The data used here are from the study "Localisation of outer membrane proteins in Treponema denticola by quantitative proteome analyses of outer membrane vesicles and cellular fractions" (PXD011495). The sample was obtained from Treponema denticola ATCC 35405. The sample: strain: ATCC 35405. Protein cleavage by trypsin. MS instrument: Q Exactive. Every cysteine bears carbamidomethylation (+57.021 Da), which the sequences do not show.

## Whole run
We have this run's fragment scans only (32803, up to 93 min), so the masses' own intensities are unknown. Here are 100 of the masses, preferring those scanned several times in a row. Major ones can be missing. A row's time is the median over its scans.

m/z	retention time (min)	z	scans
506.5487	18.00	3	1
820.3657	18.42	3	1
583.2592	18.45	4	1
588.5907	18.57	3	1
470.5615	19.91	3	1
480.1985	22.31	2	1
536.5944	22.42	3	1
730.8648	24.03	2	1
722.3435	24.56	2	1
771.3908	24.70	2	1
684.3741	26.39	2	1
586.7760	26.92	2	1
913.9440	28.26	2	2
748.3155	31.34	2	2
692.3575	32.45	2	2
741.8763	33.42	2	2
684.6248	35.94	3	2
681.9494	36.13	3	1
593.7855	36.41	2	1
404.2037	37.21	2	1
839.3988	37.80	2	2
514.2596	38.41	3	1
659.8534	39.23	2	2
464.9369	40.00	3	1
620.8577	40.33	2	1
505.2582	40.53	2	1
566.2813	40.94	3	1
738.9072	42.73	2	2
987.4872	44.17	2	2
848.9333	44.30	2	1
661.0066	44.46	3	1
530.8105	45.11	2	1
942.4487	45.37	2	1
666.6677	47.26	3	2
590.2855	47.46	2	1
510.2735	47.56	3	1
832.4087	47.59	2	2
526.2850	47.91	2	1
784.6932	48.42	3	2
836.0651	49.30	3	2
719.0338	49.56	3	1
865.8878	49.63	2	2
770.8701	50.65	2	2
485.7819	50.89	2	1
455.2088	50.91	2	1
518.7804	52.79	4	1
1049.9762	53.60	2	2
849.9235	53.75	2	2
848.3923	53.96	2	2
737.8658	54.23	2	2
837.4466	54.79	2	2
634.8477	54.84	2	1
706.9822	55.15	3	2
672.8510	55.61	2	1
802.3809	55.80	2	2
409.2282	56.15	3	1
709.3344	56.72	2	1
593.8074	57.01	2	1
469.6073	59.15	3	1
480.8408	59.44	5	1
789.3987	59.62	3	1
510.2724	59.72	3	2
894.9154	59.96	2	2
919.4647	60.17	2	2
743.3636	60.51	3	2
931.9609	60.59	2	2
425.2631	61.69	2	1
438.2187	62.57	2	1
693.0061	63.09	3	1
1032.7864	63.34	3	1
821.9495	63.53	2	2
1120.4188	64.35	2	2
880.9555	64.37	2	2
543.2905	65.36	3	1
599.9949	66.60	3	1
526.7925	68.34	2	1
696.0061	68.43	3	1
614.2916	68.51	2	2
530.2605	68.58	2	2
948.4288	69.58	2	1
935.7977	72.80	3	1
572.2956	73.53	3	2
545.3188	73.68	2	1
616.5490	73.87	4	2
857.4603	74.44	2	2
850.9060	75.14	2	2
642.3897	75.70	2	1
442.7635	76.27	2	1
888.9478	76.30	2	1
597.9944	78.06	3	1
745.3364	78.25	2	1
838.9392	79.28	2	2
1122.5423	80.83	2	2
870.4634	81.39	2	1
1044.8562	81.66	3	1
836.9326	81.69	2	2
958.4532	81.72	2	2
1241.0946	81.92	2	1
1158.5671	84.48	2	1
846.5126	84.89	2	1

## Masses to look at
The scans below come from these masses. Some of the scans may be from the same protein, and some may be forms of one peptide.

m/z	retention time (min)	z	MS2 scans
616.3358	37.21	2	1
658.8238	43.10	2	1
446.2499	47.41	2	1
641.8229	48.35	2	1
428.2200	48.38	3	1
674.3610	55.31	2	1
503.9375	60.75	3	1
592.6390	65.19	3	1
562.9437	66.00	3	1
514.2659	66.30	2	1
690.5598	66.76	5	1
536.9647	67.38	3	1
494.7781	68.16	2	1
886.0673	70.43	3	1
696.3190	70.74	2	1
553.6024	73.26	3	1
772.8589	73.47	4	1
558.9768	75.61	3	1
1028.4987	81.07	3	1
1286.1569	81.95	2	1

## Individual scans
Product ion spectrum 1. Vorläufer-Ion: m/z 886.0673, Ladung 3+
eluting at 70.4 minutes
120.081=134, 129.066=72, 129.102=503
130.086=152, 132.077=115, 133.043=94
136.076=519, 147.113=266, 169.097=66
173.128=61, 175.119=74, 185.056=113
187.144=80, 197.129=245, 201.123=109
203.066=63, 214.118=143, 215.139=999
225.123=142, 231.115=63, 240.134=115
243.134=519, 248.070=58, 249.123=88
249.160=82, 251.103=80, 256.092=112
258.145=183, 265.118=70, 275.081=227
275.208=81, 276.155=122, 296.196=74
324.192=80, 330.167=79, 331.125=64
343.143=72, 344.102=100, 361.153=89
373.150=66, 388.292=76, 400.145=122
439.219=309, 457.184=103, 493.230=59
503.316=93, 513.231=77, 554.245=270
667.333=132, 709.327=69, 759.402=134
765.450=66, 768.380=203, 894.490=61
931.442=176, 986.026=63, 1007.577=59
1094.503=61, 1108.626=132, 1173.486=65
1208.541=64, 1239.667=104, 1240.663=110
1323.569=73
Fragment matches:
- y1+ +K, 147.113
- y2+ +E, 276.155
- y3+ +Y, 439.219
- y4+ +D, 554.245
- y5+ +I, 667.333
- y6+ +T, 768.380
- y7+ +Y, 931.442
- y8+ +Y, 1094.503
- y9+ +N, 1208.541
- y10+ +D, 1323.569
- b2+ +EL, 243.134
- y1-H2O+, 129.102
- y1-NH3+, 130.086
- y2-H2O+, 258.145
- b2-H2O+, 225.123
- b3-H2O+, 324.192
- a2+, 215.139
- int SL-CO, 173.128
- int SL, 201.123
- int CS, 248.070
- int YT, 265.118
- int TID, 330.167
- int CSL-H2O, 343.143
- int CSL, 361.153
- int YTID, 493.230
- Imm-C(cam), 133.043
- Imm-Y, 136.076
Sequence: ELVN[Deamidated]CSLLCDKDNYYTIDYEK
Certainty: uncertain, 55%
Could also be: ELVNCSLLCDKDNYYTIDYEK at M+1 - outside chance, 35%
Deamidation and a 13C precursor both add about 1 Da.

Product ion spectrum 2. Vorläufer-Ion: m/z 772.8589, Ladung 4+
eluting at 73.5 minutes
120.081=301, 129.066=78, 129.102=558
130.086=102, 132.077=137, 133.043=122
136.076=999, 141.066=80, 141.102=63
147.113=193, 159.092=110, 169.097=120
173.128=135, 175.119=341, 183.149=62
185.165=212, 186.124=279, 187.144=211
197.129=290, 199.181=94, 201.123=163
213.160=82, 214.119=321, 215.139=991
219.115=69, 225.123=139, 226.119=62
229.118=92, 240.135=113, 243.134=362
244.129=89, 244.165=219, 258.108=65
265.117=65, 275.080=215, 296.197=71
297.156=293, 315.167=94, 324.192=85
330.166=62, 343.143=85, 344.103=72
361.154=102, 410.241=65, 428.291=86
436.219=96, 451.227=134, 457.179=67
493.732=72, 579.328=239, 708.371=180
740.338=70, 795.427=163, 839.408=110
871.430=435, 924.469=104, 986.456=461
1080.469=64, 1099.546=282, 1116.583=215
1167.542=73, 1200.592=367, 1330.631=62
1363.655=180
Fragment matches:
- y1+ +R, 175.119
- y3+ +FE, 451.227
- y3++, 226.119
- y4+ +K, 579.328
- y5+ +E, 708.371
- y6+ +Y, 871.430
- y6++, 436.219
- y7+ +D, 986.456
- y7++, 493.732
- y8+ +I, 1099.546
- y9+ +T, 1200.592
- y10+ +Y, 1363.655
- b2+ +EL, 243.134
- b2-H2O+, 225.123
- b3-H2O+, 324.192
- a2+, 215.139
- int SL-CO, 173.128
- int LV-CO, 185.165
- int VN-CO, 186.124
- int SL, 201.123
- int LV, 213.160
- int VN, 214.119
- int ID, 229.118
- int DK, 244.129
- int YT, 265.117
- int NC, 275.080
- int TID, 330.166
- int CSL-H2O, 343.143
- int CSL, 361.154
- Imm-F, 120.081
- Imm-C(cam), 133.043
- Imm-Y, 136.076
Sequence: ELVNCSLLCDKDNYYTIDYEKFER at M+1
Certainty: probable, 85%

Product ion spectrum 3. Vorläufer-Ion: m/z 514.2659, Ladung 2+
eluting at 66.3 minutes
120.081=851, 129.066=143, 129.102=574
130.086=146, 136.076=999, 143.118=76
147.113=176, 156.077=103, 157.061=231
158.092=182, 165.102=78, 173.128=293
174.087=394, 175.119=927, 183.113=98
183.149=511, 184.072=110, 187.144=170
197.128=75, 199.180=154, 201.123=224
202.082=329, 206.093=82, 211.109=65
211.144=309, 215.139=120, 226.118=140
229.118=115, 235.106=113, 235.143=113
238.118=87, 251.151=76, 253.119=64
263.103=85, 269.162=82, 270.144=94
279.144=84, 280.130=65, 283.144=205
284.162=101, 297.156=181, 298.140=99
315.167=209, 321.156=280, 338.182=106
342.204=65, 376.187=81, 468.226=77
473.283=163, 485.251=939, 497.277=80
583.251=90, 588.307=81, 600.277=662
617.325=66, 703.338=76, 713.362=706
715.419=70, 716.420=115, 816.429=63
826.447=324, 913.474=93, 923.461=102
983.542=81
Fragment matches:
- y1+ +R, 175.119
- y2+ +Y, 338.182
- y3+ +F, 485.251
- y4+ +D, 600.277
- y5+ +I, 713.362
- y6+ +L, 826.447
- y7+ +S, 913.474
- b2+ +NS, 202.082
- b3+ +L, 315.167
- y1-NH3+, 158.092
- y2-NH3+, 321.156
- y3-NH3+, 468.226
- y4-NH3+, 583.251
- b2-H2O+, 184.072
- b3-H2O+, 297.156
- b3-NH3+, 298.140
- a2+, 174.087
- int SL-CO, 173.128
- int SL-H2O, 183.113
- int SL, 201.123
- int ID, 229.118
- int DF-CO, 235.106
- int DF, 263.103
- int LID, 342.204
- int IDF, 376.187
- Imm-F, 120.081
- Imm-Y, 136.076
Sequence: NSLIDFYR
Certainty: secure, 99%

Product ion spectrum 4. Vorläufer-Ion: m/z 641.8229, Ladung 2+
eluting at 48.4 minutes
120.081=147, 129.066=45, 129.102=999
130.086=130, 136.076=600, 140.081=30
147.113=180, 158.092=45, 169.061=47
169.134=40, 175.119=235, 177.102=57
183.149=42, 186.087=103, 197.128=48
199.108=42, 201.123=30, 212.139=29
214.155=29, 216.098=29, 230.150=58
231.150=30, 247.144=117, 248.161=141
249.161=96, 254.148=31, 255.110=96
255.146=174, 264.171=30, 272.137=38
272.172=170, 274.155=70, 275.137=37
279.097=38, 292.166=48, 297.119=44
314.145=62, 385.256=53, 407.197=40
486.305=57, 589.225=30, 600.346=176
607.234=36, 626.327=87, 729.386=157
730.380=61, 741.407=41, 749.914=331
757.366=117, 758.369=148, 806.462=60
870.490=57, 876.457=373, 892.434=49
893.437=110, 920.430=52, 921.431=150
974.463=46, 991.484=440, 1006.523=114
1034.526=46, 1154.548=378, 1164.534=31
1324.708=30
Fragment matches:
- y1+ +R, 175.119
- y2+ +P, 272.172
- y3+ +L, 385.256
- y4+ +T, 486.305
- y5+ +N, 600.346
- y6+ +E, 729.386
- y7+ +F, 876.457
- y8+ +D, 991.484
- y9+ +Y, 1154.548
- b2+ +KY, 292.166
- y1-NH3+, 158.092
- y2-NH3+, 255.146
- y8-NH3+, 974.463
- b2-H2O+, 274.155
- b2-NH3+, 275.137
- a2+, 264.171
- int NT, 216.098
- int YD, 279.097
- Imm-F, 120.081
- Imm-Y, 136.076
Sequence: KYDFENTLPR
Certainty: secure, 99%

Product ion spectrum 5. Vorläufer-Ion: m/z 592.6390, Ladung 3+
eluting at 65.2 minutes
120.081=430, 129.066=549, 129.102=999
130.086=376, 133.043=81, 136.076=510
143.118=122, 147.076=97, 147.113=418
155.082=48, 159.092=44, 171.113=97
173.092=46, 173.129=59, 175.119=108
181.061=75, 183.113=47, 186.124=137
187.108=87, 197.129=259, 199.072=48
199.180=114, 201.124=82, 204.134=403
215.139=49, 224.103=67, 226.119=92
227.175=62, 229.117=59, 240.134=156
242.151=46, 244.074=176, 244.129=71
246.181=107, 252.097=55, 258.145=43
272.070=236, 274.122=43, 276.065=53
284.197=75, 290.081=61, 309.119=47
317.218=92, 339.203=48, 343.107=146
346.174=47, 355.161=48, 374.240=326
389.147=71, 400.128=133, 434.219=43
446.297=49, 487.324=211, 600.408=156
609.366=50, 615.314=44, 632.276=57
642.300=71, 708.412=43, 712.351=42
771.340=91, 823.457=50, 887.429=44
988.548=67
Fragment matches:
- y1+ +K, 147.113
- y2+ +G, 204.134
- y3+ +L, 317.218
- y4+ +G, 374.240
- y5+ +L, 487.324
- y6+ +I, 600.408
- y9+ +DCI, 988.548
- b2+ +EC, 290.081
- y1-H2O+, 129.102
- y1-NH3+, 130.086
- y2-H2O+, 186.124
- y2-NH3+, 187.108
- b2-H2O+, 272.070
- b3-H2O+, 343.107
- b4-H2O+, 400.128
- b7-NH3+, 771.340
- int AGL, 242.151
- int ILG, 284.197
- int DCI, 389.147
- Imm-C(cam), 133.043
Sequence: ECAGLEKDCIILGLGK
Certainty: secure, 99%

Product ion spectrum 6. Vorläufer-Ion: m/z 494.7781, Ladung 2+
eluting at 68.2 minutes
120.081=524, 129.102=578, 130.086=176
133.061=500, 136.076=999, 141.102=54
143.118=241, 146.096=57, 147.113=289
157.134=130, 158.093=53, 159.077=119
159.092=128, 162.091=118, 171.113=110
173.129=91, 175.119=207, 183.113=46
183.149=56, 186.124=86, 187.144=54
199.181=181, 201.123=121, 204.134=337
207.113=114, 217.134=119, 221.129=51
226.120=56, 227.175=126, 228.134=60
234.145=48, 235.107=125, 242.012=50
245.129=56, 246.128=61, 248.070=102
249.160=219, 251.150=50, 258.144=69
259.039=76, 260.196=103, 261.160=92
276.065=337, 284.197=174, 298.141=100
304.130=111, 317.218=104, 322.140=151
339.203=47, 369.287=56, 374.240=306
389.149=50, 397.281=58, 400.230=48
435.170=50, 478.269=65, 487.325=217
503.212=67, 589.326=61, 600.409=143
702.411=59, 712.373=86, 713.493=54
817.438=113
Compared with scan 5, this peptide measures about 787.35 Da lighter. The peaks in common include scan 5's y1+, y2+, y3+, y4+, y5+ and y6+.
Fragment matches:
- y1+ +K, 147.113
- y2+ +G, 204.134
- y3+ +L, 317.218
- y4+ +G, 374.240
- y5+ +L, 487.325
- y6+ +I, 600.409
- y7+ +I, 713.493
- b2+ +DC, 276.065
- b3+ +I, 389.149
- y1-H2O+, 129.102
- y1-NH3+, 130.086
- y2-H2O+, 186.124
- a2+, 248.070
- int GLG, 228.134
- int ILG, 284.197
- int IILG, 397.281
Sequence: DCIILGLGK
Certainty: secure, 99%

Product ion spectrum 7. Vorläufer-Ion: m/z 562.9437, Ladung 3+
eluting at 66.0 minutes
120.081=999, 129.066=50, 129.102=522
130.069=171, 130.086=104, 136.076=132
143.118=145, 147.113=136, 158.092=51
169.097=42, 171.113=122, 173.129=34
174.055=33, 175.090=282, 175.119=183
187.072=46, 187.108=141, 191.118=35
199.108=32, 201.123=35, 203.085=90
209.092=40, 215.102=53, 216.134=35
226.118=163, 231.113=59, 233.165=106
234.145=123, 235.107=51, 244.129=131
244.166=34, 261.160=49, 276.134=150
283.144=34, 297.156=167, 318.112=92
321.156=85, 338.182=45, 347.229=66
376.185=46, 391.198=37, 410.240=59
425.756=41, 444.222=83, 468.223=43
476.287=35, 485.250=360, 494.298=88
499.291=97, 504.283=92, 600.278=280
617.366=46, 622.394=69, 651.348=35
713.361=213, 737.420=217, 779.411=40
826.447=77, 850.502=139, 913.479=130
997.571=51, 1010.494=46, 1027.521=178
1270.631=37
Relative to scan 3, this peptide measures about 659.29 Da heavier. The peaks in common include scan 3's y1+, y2+, y3+, y4+, y5+, y6+ and y7+.
Fragment matches:
- y1+ +R, 175.119
- y2+ +Y, 338.182
- y3+ +F, 485.250
- y4+ +D, 600.278
- y5+ +I, 713.361
- y6+ +L, 826.447
- y7+ +S, 913.479
- y8+ +N, 1027.521
- y10+ +DK, 1270.631
- b2+ +MA, 203.085
- b3+ +D, 318.112
- y1-NH3+, 158.092
- y2-NH3+, 321.156
- y3-NH3+, 468.223
- y8-NH3+, 1010.494
- a2+, 175.090
- int SL-CO, 173.129
- int AD, 187.072
- int DV-CO, 187.108
- int SL, 201.123
- int DV, 215.102
- int DK-CO, 216.134
- int DK, 244.129
- int IDF, 376.185
- Imm-F, 120.081
- Imm-Y, 136.076
Sequence: MADVDKNSLIDFYR
Certainty: secure, 99%

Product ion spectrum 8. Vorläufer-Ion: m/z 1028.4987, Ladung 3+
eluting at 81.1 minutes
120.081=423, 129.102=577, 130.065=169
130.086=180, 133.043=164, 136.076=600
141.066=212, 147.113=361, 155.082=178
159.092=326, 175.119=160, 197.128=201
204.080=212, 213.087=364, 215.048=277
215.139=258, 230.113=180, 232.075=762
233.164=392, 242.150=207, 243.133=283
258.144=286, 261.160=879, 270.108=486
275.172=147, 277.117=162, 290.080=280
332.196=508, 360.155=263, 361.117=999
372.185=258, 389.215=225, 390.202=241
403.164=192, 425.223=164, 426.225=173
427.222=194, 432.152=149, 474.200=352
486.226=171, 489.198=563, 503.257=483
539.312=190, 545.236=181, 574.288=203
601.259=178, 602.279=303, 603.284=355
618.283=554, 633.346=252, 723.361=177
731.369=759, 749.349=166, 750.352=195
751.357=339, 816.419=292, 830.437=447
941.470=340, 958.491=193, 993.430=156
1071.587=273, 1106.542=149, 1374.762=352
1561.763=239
Fragment matches:
- y1+ +K, 147.113
- y2+ +Q, 275.172
- y3+ +N, 389.215
- y4+ +N, 503.257
- y5+ +D, 618.283
- y6+ +L, 731.369
- y7+ +V, 830.437
- y8+ +Q, 958.491
- y9+ +L, 1071.587
- b2+ +AC, 232.075
- b3+ +E, 361.117
- b4+ +I, 474.200
- b5+ +A, 545.236
- y1-H2O+, 129.102
- y1-NH3+, 130.086
- y2-NH3+, 258.144
- y3-NH3+, 372.185
- y4-NH3+, 486.226
- y5-NH3+, 601.259
- y8-NH3+, 941.470
- a2+, 204.080
- int EI-CO, 215.139
- int TQ, 230.113
- int LQ, 242.150
- int EI, 243.133
- int CE, 290.080
- int CEI, 403.164
- Imm-C(cam), 133.043
- Imm-Y, 136.076
- Imm-W, 159.092
Sequence: ACEIAYTQCDKWLEELLQVLDNNQK at M+2
Certainty: secure, 99%

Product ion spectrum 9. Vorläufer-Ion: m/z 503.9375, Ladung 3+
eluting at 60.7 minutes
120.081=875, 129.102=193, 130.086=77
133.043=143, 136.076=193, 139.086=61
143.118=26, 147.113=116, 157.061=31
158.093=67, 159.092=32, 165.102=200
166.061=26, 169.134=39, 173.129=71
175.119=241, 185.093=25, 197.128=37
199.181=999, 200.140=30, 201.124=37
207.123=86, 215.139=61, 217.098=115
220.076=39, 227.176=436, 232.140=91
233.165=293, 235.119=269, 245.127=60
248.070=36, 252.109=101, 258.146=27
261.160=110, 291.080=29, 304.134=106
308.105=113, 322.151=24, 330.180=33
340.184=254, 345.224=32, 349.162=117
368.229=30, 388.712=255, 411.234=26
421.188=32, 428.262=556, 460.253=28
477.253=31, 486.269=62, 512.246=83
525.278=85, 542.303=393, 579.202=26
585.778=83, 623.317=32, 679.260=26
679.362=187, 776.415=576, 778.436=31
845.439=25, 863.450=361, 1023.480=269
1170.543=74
Fragment matches:
- y1+ +R, 175.119
- y2+ +G, 232.140
- y4+ +PV, 428.262
- y5+ +N, 542.303
- y6+ +H, 679.362
- y6++, 340.184
- y7+ +P, 776.415
- y7++, 388.712
- y8+ +S, 863.450
- y9+ +C, 1023.480
- y9++, 512.246
- y10+ +F, 1170.543
- y10++, 585.778
- b2+ +LL, 227.176
- y1-NH3+, 158.093
- y4-NH3+, 411.234
- y5-NH3+, 525.278
- y8-H2O+, 845.439
- a2+, 199.181
- int PV-CO, 169.134
- int SP, 185.093
- int PV, 197.128
- int PH-CO, 207.123
- int CS-CO, 220.076
- int IF-CO, 233.165
- int PH, 235.119
- int CS, 248.070
- int HN, 252.109
- int IF, 261.160
- int FC, 308.105
- int SPH, 322.151
- int PHN, 349.162
- int IFC, 421.188
- Imm-F, 120.081
- Imm-C(cam), 133.043
Sequence: LLIFCSPHNPVGR
Certainty: secure, 99%

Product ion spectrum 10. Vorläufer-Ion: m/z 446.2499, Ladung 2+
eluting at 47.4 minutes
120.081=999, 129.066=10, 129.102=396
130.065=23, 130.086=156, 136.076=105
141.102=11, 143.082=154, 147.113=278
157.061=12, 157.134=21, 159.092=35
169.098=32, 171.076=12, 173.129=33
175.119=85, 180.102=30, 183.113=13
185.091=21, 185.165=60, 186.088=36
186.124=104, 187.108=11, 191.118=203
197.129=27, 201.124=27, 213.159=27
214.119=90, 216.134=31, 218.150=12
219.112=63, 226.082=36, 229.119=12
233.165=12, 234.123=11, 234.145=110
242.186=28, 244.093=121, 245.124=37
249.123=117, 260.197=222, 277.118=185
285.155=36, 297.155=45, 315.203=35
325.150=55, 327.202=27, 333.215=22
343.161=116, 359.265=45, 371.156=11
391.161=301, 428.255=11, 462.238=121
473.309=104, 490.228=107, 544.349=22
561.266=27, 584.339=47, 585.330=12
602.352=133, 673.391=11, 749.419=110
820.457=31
Fragment matches:
- y1+ +K, 147.113
- y2+ +I, 260.197
- y3+ +V, 359.265
- y4+ +N, 473.309
- y5+ +E, 602.352
- y6+ +F, 749.419
- y7+ +A, 820.457
- b2+ +AA, 143.082
- y1-H2O+, 129.102
- y1-NH3+, 130.086
- y2-H2O+, 242.186
- y5-H2O+, 584.339
- y5-NH3+, 585.330
- int VI-CO, 185.165
- int NV-CO, 186.124
- int AF-CO, 191.118
- int VI, 213.159
- int NV, 214.119
- int AF, 219.112
- int EN-H2O, 226.082
- int EN, 244.093
- int FE-CO, 249.123
- int FE, 277.118
- int ENV-H2O, 325.150
- int NVI, 327.202
- int ENV, 343.161
- int FEN, 391.161
- int FENV, 490.228
- Imm-F, 120.081
Sequence: AAFENVIK
Certainty: secure, 99%

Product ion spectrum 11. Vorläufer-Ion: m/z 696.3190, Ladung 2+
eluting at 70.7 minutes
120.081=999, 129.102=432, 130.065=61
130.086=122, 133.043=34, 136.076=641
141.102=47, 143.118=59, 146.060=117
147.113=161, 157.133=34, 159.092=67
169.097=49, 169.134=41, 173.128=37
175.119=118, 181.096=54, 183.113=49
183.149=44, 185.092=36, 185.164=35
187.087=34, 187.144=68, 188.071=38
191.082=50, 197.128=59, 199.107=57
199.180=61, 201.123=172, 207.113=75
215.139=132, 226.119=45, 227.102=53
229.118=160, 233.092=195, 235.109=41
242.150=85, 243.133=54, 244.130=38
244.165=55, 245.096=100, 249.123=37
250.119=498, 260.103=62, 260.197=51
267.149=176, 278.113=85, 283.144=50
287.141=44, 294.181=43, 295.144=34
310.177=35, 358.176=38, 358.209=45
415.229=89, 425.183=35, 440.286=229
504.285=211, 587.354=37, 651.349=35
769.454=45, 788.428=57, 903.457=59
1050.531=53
Fragment matches:
- y1+ +K, 147.113
- y2+ +L, 260.197
- y4+ +PM[Oxidation], 504.285
- y5+ +F, 651.349
- b2+ +NY, 278.113
- b3+ +F, 425.183
- y1-H2O+, 129.102
- y1-NH3+, 130.086
- y4-CH4SO+, 440.286
- y5-CH4SO+, 587.354
- y7-CH4SO+, 788.428
- y8-CH4SO+, 903.457
- y9-CH4SO+, 1050.531
- b2-H2O+, 260.103
- a2+, 250.119
- int PM[Oxidation], 245.096
- Imm-F, 120.081
- Imm-Y, 136.076
Sequence: NYFDSNFPM[Oxidation]LK
Certainty: secure, 99%

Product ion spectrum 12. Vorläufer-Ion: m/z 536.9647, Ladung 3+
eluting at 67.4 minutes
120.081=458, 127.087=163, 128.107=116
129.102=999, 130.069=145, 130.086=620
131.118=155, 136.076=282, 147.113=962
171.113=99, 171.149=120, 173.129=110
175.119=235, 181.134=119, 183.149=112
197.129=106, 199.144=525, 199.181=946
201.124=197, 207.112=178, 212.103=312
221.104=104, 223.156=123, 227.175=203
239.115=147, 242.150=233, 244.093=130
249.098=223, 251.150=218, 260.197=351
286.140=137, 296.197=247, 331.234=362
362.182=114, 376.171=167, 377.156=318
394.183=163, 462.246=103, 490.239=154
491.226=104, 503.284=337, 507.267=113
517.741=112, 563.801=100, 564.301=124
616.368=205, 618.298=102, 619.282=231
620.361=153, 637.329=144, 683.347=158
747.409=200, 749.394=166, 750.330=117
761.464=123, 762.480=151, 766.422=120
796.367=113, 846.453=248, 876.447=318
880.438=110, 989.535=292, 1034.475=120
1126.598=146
Fragment matches:
- y1+ +K, 147.113
- y2+ +L, 260.197
- y3+ +A, 331.234
- y5+ +GD, 503.284
- y6+ +L, 616.368
- y7+ +M, 747.409
- y8+ +E, 876.447
- y9+ +L, 989.535
- y10+ +H, 1126.598
- y10++, 563.801
- b2+ +IL, 227.175
- y1-H2O+, 129.102
- y1-NH3+, 130.086
- y12-NH3++, 683.347
- a2+, 199.181
- int GDA, 244.093
- int LGD, 286.140
- int QQH, 394.183
- int LQQH, 507.267
- y10++ isotope, 564.301
Sequence: ILQQHLEMLGDALK
Certainty: secure, 99%

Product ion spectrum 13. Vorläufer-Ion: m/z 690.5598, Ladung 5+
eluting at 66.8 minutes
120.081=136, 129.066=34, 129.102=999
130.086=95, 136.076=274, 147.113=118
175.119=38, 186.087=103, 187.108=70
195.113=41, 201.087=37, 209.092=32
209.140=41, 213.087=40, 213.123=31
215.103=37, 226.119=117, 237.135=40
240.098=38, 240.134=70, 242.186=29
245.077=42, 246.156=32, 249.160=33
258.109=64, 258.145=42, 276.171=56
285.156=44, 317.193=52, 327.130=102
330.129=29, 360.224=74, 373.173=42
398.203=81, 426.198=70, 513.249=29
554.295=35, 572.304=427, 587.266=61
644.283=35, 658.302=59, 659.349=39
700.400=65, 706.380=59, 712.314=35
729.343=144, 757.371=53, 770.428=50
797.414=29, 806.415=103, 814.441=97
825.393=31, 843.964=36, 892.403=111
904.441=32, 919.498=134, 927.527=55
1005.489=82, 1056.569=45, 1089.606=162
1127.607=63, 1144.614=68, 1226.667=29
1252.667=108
Fragment matches: -
Sequence: not identified
A peptide near this m/z would explain some peaks: KYGILFNIDAAR (2+), giving y1+ 175.119, y2+ 246.156, y3+ 317.193, y6+ 659.349, y7+ 806.415, y8+ 919.498, y10+ 1089.606, y11+ 1252.667

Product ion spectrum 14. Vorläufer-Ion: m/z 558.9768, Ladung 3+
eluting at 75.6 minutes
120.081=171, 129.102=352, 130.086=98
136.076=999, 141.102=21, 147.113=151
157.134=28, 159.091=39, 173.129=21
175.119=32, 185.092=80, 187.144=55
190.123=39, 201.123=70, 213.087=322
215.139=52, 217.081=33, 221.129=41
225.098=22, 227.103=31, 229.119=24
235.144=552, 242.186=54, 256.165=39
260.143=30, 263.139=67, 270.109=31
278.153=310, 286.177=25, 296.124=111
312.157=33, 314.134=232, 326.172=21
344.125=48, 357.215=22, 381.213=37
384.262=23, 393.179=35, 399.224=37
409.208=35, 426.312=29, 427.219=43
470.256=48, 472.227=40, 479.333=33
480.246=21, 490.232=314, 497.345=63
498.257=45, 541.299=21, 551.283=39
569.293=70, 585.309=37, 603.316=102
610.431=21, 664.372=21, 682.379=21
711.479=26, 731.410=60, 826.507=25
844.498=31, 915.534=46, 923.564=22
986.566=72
Fragment matches:
- y1+ +K, 147.113
- y2+ +M, 278.153
- y3+ +D, 393.179
- y4+ +P, 490.232
- y5+ +L, 603.316
- y6+ +K, 731.410
- y7+ +L, 844.498
- y8+ +A, 915.534
- y9+ +A, 986.566
- b2+ +YV, 263.139
- y1-H2O+, 129.102
- y1-NH3+, 130.086
- y2-H2O+, 260.143
- y4-H2O+, 472.227
- y5-H2O+, 585.309
- a2+, 235.144
- int PD-CO, 185.092
- int TL-CO, 187.144
- int PD, 213.087
- int TL, 215.139
- int DT, 217.081
- int LK, 242.186
- int LAA, 256.165
- int TLA, 286.177
- int PDT-H2O, 296.124
- int VPD, 312.157
- int PDT, 314.134
- int LPD, 326.172
- int PDM, 344.125
- int TLAA, 357.215
- int AALK, 384.262
- int PDTL, 427.219
- int PDTLA, 498.257
- int PDTLAA, 569.293
- Imm-Y, 136.076
Sequence: YVPDTLAALKLPDMK
Certainty: secure, 99%

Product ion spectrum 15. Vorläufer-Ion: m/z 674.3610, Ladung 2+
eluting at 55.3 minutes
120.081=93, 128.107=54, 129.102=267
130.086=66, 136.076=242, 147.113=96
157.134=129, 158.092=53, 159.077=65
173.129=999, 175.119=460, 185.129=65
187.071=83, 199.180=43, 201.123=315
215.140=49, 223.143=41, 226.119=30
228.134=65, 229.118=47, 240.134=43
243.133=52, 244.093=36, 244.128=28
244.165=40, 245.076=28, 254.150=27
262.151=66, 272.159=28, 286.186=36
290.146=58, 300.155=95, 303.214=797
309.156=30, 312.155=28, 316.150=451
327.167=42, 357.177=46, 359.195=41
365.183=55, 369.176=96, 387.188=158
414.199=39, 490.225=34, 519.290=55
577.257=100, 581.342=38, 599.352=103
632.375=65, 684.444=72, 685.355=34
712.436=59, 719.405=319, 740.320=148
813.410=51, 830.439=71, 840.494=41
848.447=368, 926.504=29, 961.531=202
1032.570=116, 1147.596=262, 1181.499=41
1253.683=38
Fragment matches:
- y1+ +R, 175.119
- y2+ +K, 303.214
- y4+ +TD, 519.290
- y5+ +L, 632.375
- y6+ +S, 719.405
- y7+ +E, 848.447
- y8+ +L, 961.531
- y9+ +A, 1032.570
- y10+ +D, 1147.596
- b2+ +SI, 201.123
- b3+ +D, 316.150
- b4+ +A, 387.188
- y1-NH3+, 158.092
- y2-NH3+, 286.186
- y7-H2O+, 830.439
- b4-H2O+, 369.176
- a2+, 173.129
- a4+, 359.195
- int AL-CO, 157.134
- int DA-CO, 159.077
- int AL, 185.129
- int DA, 187.071
- int LT, 215.140
- int ID, 229.118
- int LE, 243.133
- int DK, 244.128
- int IDA, 300.155
Sequence: SIDALESLTDKR
Certainty: secure, 99%

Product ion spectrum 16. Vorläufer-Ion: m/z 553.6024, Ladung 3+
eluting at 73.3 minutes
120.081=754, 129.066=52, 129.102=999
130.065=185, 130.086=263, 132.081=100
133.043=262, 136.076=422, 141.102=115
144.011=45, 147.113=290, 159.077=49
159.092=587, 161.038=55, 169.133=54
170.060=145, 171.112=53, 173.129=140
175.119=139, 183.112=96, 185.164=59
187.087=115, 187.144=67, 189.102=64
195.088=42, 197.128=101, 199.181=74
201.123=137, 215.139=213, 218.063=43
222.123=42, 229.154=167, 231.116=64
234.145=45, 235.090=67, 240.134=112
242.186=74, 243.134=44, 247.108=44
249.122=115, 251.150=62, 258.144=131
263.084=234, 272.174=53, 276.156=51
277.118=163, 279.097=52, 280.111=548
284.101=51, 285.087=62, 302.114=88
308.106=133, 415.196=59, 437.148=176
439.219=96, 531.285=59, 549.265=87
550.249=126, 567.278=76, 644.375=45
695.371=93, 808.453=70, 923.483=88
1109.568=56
Fragment matches:
- y1+ +K, 147.113
- y2+ +E, 276.156
- y3+ +Y, 439.219
- y4+ +Q, 567.278
- y5+ +K, 695.371
- y6+ +L, 808.453
- y7+ +D, 923.483
- y8+ +W, 1109.568
- b2+ +CF, 308.106
- b3+ +E, 437.148
- y1-H2O+, 129.102
- y1-NH3+, 130.086
- y2-H2O+, 258.144
- y4-H2O+, 549.265
- y4-NH3+, 550.249
- a1+, 133.043
- a2+, 280.111
- int EL-CO, 215.139
- int LK, 242.186
- int EL, 243.134
- int FE-CO, 249.122
- int FE, 277.118
- int WD, 302.114
- int LWD, 415.196
- Imm-F, 120.081
- Imm-Y, 136.076
- Imm-W, 159.092
Sequence: CFELWDLKQYEK
Certainty: secure, 99%

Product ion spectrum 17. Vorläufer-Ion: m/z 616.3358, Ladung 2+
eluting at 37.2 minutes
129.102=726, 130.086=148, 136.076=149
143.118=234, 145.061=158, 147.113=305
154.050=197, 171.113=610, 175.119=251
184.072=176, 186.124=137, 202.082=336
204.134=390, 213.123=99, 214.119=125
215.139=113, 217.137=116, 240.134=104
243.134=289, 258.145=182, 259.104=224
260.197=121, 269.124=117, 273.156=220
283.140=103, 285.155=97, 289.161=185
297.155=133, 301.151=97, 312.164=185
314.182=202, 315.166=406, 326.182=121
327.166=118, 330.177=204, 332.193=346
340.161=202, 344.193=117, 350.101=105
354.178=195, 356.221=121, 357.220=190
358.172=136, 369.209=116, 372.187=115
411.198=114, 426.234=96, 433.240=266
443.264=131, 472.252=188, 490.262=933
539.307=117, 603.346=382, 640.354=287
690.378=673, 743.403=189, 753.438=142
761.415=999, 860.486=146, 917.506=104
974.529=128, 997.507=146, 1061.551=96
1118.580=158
Fragment matches:
- y1+ +K, 147.113
- y2+ +G, 204.134
- y3+ +Q, 332.193
- y4+ +T, 433.240
- y5+ +G, 490.262
- y6+ +I, 603.346
- y7+ +S, 690.378
- y8+ +A, 761.415
- y9+ +V, 860.486
- y10+ +G, 917.506
- y11+ +G, 974.529
- y12+ +S, 1061.551
- y13+ +G, 1118.580
- b2+ +LG, 171.113
- b3+ +S, 258.145
- b4+ +G, 315.166
- b5+ +G, 372.187
- y1-H2O+, 129.102
- y1-NH3+, 130.086
- y2-H2O+, 186.124
- y3-H2O+, 314.182
- y5-H2O+, 472.252
- y8-H2O+, 743.403
- b3-H2O+, 240.134
- b4-H2O+, 297.155
- b5-H2O+, 354.178
- a2+, 143.118
- a5+, 344.193
- int GS, 145.061
- int GSG-H2O, 184.072
- int GSG, 202.082
- int GGV, 214.119
- int GSGG, 259.104
- int GGVA, 285.155
- int SGGV, 301.151
Sequence: LGSGGVASIGTQGK
Certainty: secure, 99%

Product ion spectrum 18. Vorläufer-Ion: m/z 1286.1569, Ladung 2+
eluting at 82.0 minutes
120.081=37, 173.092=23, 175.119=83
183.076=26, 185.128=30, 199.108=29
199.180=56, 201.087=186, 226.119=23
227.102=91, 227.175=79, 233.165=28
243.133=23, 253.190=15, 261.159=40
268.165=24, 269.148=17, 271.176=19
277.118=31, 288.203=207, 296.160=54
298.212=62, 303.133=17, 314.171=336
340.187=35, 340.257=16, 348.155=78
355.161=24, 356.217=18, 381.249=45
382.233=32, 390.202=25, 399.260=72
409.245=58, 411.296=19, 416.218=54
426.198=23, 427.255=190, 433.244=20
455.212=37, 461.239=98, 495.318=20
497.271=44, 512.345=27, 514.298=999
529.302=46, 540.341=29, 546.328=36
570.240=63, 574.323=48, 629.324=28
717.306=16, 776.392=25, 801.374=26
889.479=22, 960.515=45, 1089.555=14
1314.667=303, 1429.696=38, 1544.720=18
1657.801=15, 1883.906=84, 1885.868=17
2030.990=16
Fragment matches:
- y1+ +R, 175.119
- y2+ +I, 288.203
- y4+ +PE, 514.298
- y5+ +D, 629.324
- y6+ +F, 776.392
- y7+ +L, 889.479
- y8+ +A, 960.515
- y9+ +E, 1089.555
- y11+ +PQ, 1314.667
- y12+ +D, 1429.696
- y13+ +D, 1544.720
- y14+ +L, 1657.801
- y16+ +PE, 1883.906
- b2+ +EA, 201.087
- b3+ +L, 314.171
- b4+ +I, 427.255
- b5+ +L, 540.341
- y2-NH3+, 271.176
- y4-NH3+, 497.271
- b2-H2O+, 183.076
- b3-H2O+, 296.160
- b4-H2O+, 409.245
- a2+, 173.092
- a4+, 399.260
- a5+, 512.345
- int AL, 185.128
- int PE-CO, 199.108
- int LI-CO, 199.180
- int PQ, 226.119
- int PE, 227.102
- int LI, 227.175
- int LF-CO, 233.165
- int EL, 243.133
- int LF, 261.159
- int ALI, 298.212
- int PEL, 340.187
- int LIL, 340.257
- int PQE, 355.161
- int ALIL, 411.296
- int PQEA, 426.198
- int PELD, 455.212
- int EALF, 461.239
- int PELDD, 570.240
- Imm-F, 120.081
Sequence: EALILFPELDDPQEALFDPEIR at M+1
Certainty: secure, 99%

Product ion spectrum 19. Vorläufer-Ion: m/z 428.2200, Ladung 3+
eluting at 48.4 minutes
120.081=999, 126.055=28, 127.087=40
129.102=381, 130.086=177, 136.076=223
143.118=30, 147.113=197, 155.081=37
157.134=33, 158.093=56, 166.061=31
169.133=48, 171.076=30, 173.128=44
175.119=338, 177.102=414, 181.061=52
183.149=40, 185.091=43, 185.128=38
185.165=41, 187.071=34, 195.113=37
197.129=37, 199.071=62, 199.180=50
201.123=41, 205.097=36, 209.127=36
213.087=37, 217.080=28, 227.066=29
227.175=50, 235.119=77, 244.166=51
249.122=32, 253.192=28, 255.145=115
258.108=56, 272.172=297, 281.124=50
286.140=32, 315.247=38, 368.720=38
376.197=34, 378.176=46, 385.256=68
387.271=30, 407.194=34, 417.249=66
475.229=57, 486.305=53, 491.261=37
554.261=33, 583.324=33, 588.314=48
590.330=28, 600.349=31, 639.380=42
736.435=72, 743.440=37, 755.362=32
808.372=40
Same neutral mass as scan 4, at another charge and at about the same time. Shared peaks include scan 4's y1+, y2+, y3+, y4+ and y5+.
Fragment matches:
- y1+ +R, 175.119
- y2+ +P, 272.172
- y3+ +L, 385.256
- y4+ +T, 486.305
- y5+ +N, 600.349
- b3+ +KYD, 407.194
- b4+ +F, 554.261
- y1-NH3+, 158.093
- y2-NH3+, 255.145
- y5-NH3+, 583.324
- Imm-F, 120.081
- Imm-Y, 136.076
Sequence: KYDFENTLPR
Certainty: secure, 99%

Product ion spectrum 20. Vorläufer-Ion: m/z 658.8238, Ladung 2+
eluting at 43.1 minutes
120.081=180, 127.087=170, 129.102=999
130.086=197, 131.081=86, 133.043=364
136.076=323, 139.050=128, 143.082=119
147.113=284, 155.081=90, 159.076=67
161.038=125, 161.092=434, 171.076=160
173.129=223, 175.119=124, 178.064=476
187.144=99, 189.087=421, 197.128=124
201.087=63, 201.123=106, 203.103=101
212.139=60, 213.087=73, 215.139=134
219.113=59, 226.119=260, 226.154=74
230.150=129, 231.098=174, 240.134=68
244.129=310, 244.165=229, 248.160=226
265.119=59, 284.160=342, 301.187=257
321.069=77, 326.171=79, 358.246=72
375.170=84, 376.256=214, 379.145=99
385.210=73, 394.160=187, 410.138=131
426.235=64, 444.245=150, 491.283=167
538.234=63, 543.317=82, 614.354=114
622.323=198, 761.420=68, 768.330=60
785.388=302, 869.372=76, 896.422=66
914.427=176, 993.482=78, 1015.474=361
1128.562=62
Fragment matches:
- y1+ +K, 147.113
- y2+ +T, 248.160
- y3+ +K, 376.256
- y4+ +D, 491.283
- y5+ +M, 622.323
- y6+ +Y, 785.388
- y7+ +E, 914.427
- y8+ +T, 1015.474
- y9+ +L, 1128.562
- b2+ +TS, 189.087
- y1-H2O+, 129.102
- y1-NH3+, 130.086
- y2-H2O+, 230.150
- y3-H2O+, 358.246
- y7-H2O+, 896.422
- b2-H2O+, 171.076
- b3-H2O+, 284.160
- b4-H2O+, 385.210
- a2+, 161.092
- int MDK, 375.170
- int TEY, 394.160
- int YMD, 410.138
- int YMDK, 538.234
- Imm-Y, 136.076
Sequence: TSLTEYMDKTK
Certainty: secure, 99%

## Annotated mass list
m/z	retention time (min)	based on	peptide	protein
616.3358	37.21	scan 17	LGSGGVASIGTQGK	Uncharacterized protein (Q73NM4)
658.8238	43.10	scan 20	TSLTEYMDKTK	Uncharacterized protein (Q73NM4)
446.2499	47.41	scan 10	AAFENVIK	DUF4375 domain-containing protein (Q73Q88)
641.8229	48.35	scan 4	KYDFENTLPR	cysteine-S-conjugate beta-lyase (Q73JK8)
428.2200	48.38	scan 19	KYDFENTLPR	cysteine-S-conjugate beta-lyase (Q73JK8)
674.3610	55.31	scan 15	SIDALESLTDKR	DUF4375 domain-containing protein (Q73Q88)
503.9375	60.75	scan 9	LLIFCSPHNPVGR	cysteine-S-conjugate beta-lyase (Q73JK8)
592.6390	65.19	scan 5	ECAGLEKDCIILGLGK	mraZ
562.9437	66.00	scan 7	MADVDKNSLIDFYR	Uncharacterized protein (Q73NM4)
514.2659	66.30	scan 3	NSLIDFYR	Uncharacterized protein (Q73NM4)
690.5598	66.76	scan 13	not assigned	-
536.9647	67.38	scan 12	ILQQHLEMLGDALK	cysteine-S-conjugate beta-lyase (Q73JK8)
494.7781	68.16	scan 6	DCIILGLGK	mraZ
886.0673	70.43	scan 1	ELVN[Deamidated]CSLLCDKDNYYTIDYEK (uncertain)	cysteine-S-conjugate beta-lyase (Q73JK8)
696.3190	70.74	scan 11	NYFDSNFPM[Oxidation]LK	cysteine-S-conjugate beta-lyase (Q73JK8)
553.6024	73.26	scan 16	CFELWDLKQYEK	mraZ
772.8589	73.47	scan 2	ELVNCSLLCDKDNYYTIDYEKFER at M+1	cysteine-S-conjugate beta-lyase (Q73JK8)
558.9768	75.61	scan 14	YVPDTLAALKLPDMK	DUF4375 domain-containing protein (Q73Q88)
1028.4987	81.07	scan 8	ACEIAYTQCDKWLEELLQVLDNNQK at M+2	cysteine-S-conjugate beta-lyase (Q73JK8)
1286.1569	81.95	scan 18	EALILFPELDDPQEALFDPEIR at M+1	Uncharacterized protein (Q73NM4)

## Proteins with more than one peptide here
- Scans 1, 2, 4, 8, 9, 11, 12 and 19: 7 peptides of cysteine-S-conjugate beta-lyase (TDE_2410, Q73JK8). These scans cover residues 8-17, 142-165, 174-186, 287-311, 315-325 and 385-398 of its 404 residues.
- Scans 3, 7, 17, 18 and 20: 5 peptides of Uncharacterized protein (TDE_1128, Q73NM4). These scans cover residues 213-223, 247-268, 288-301 and 325-338 of its 389 residues.
- Scans 5, 6 and 16: 3 peptides of Transcriptional regulator MraZ (mraZ, Q73NF6). These scans cover residues 96-123 of its 144 residues.
- Scans 10, 14 and 15: 3 peptides of DUF4375 domain-containing protein (TDE_0555, Q73Q88). These scans cover residues 74-96 and 147-158 of its 179 residues.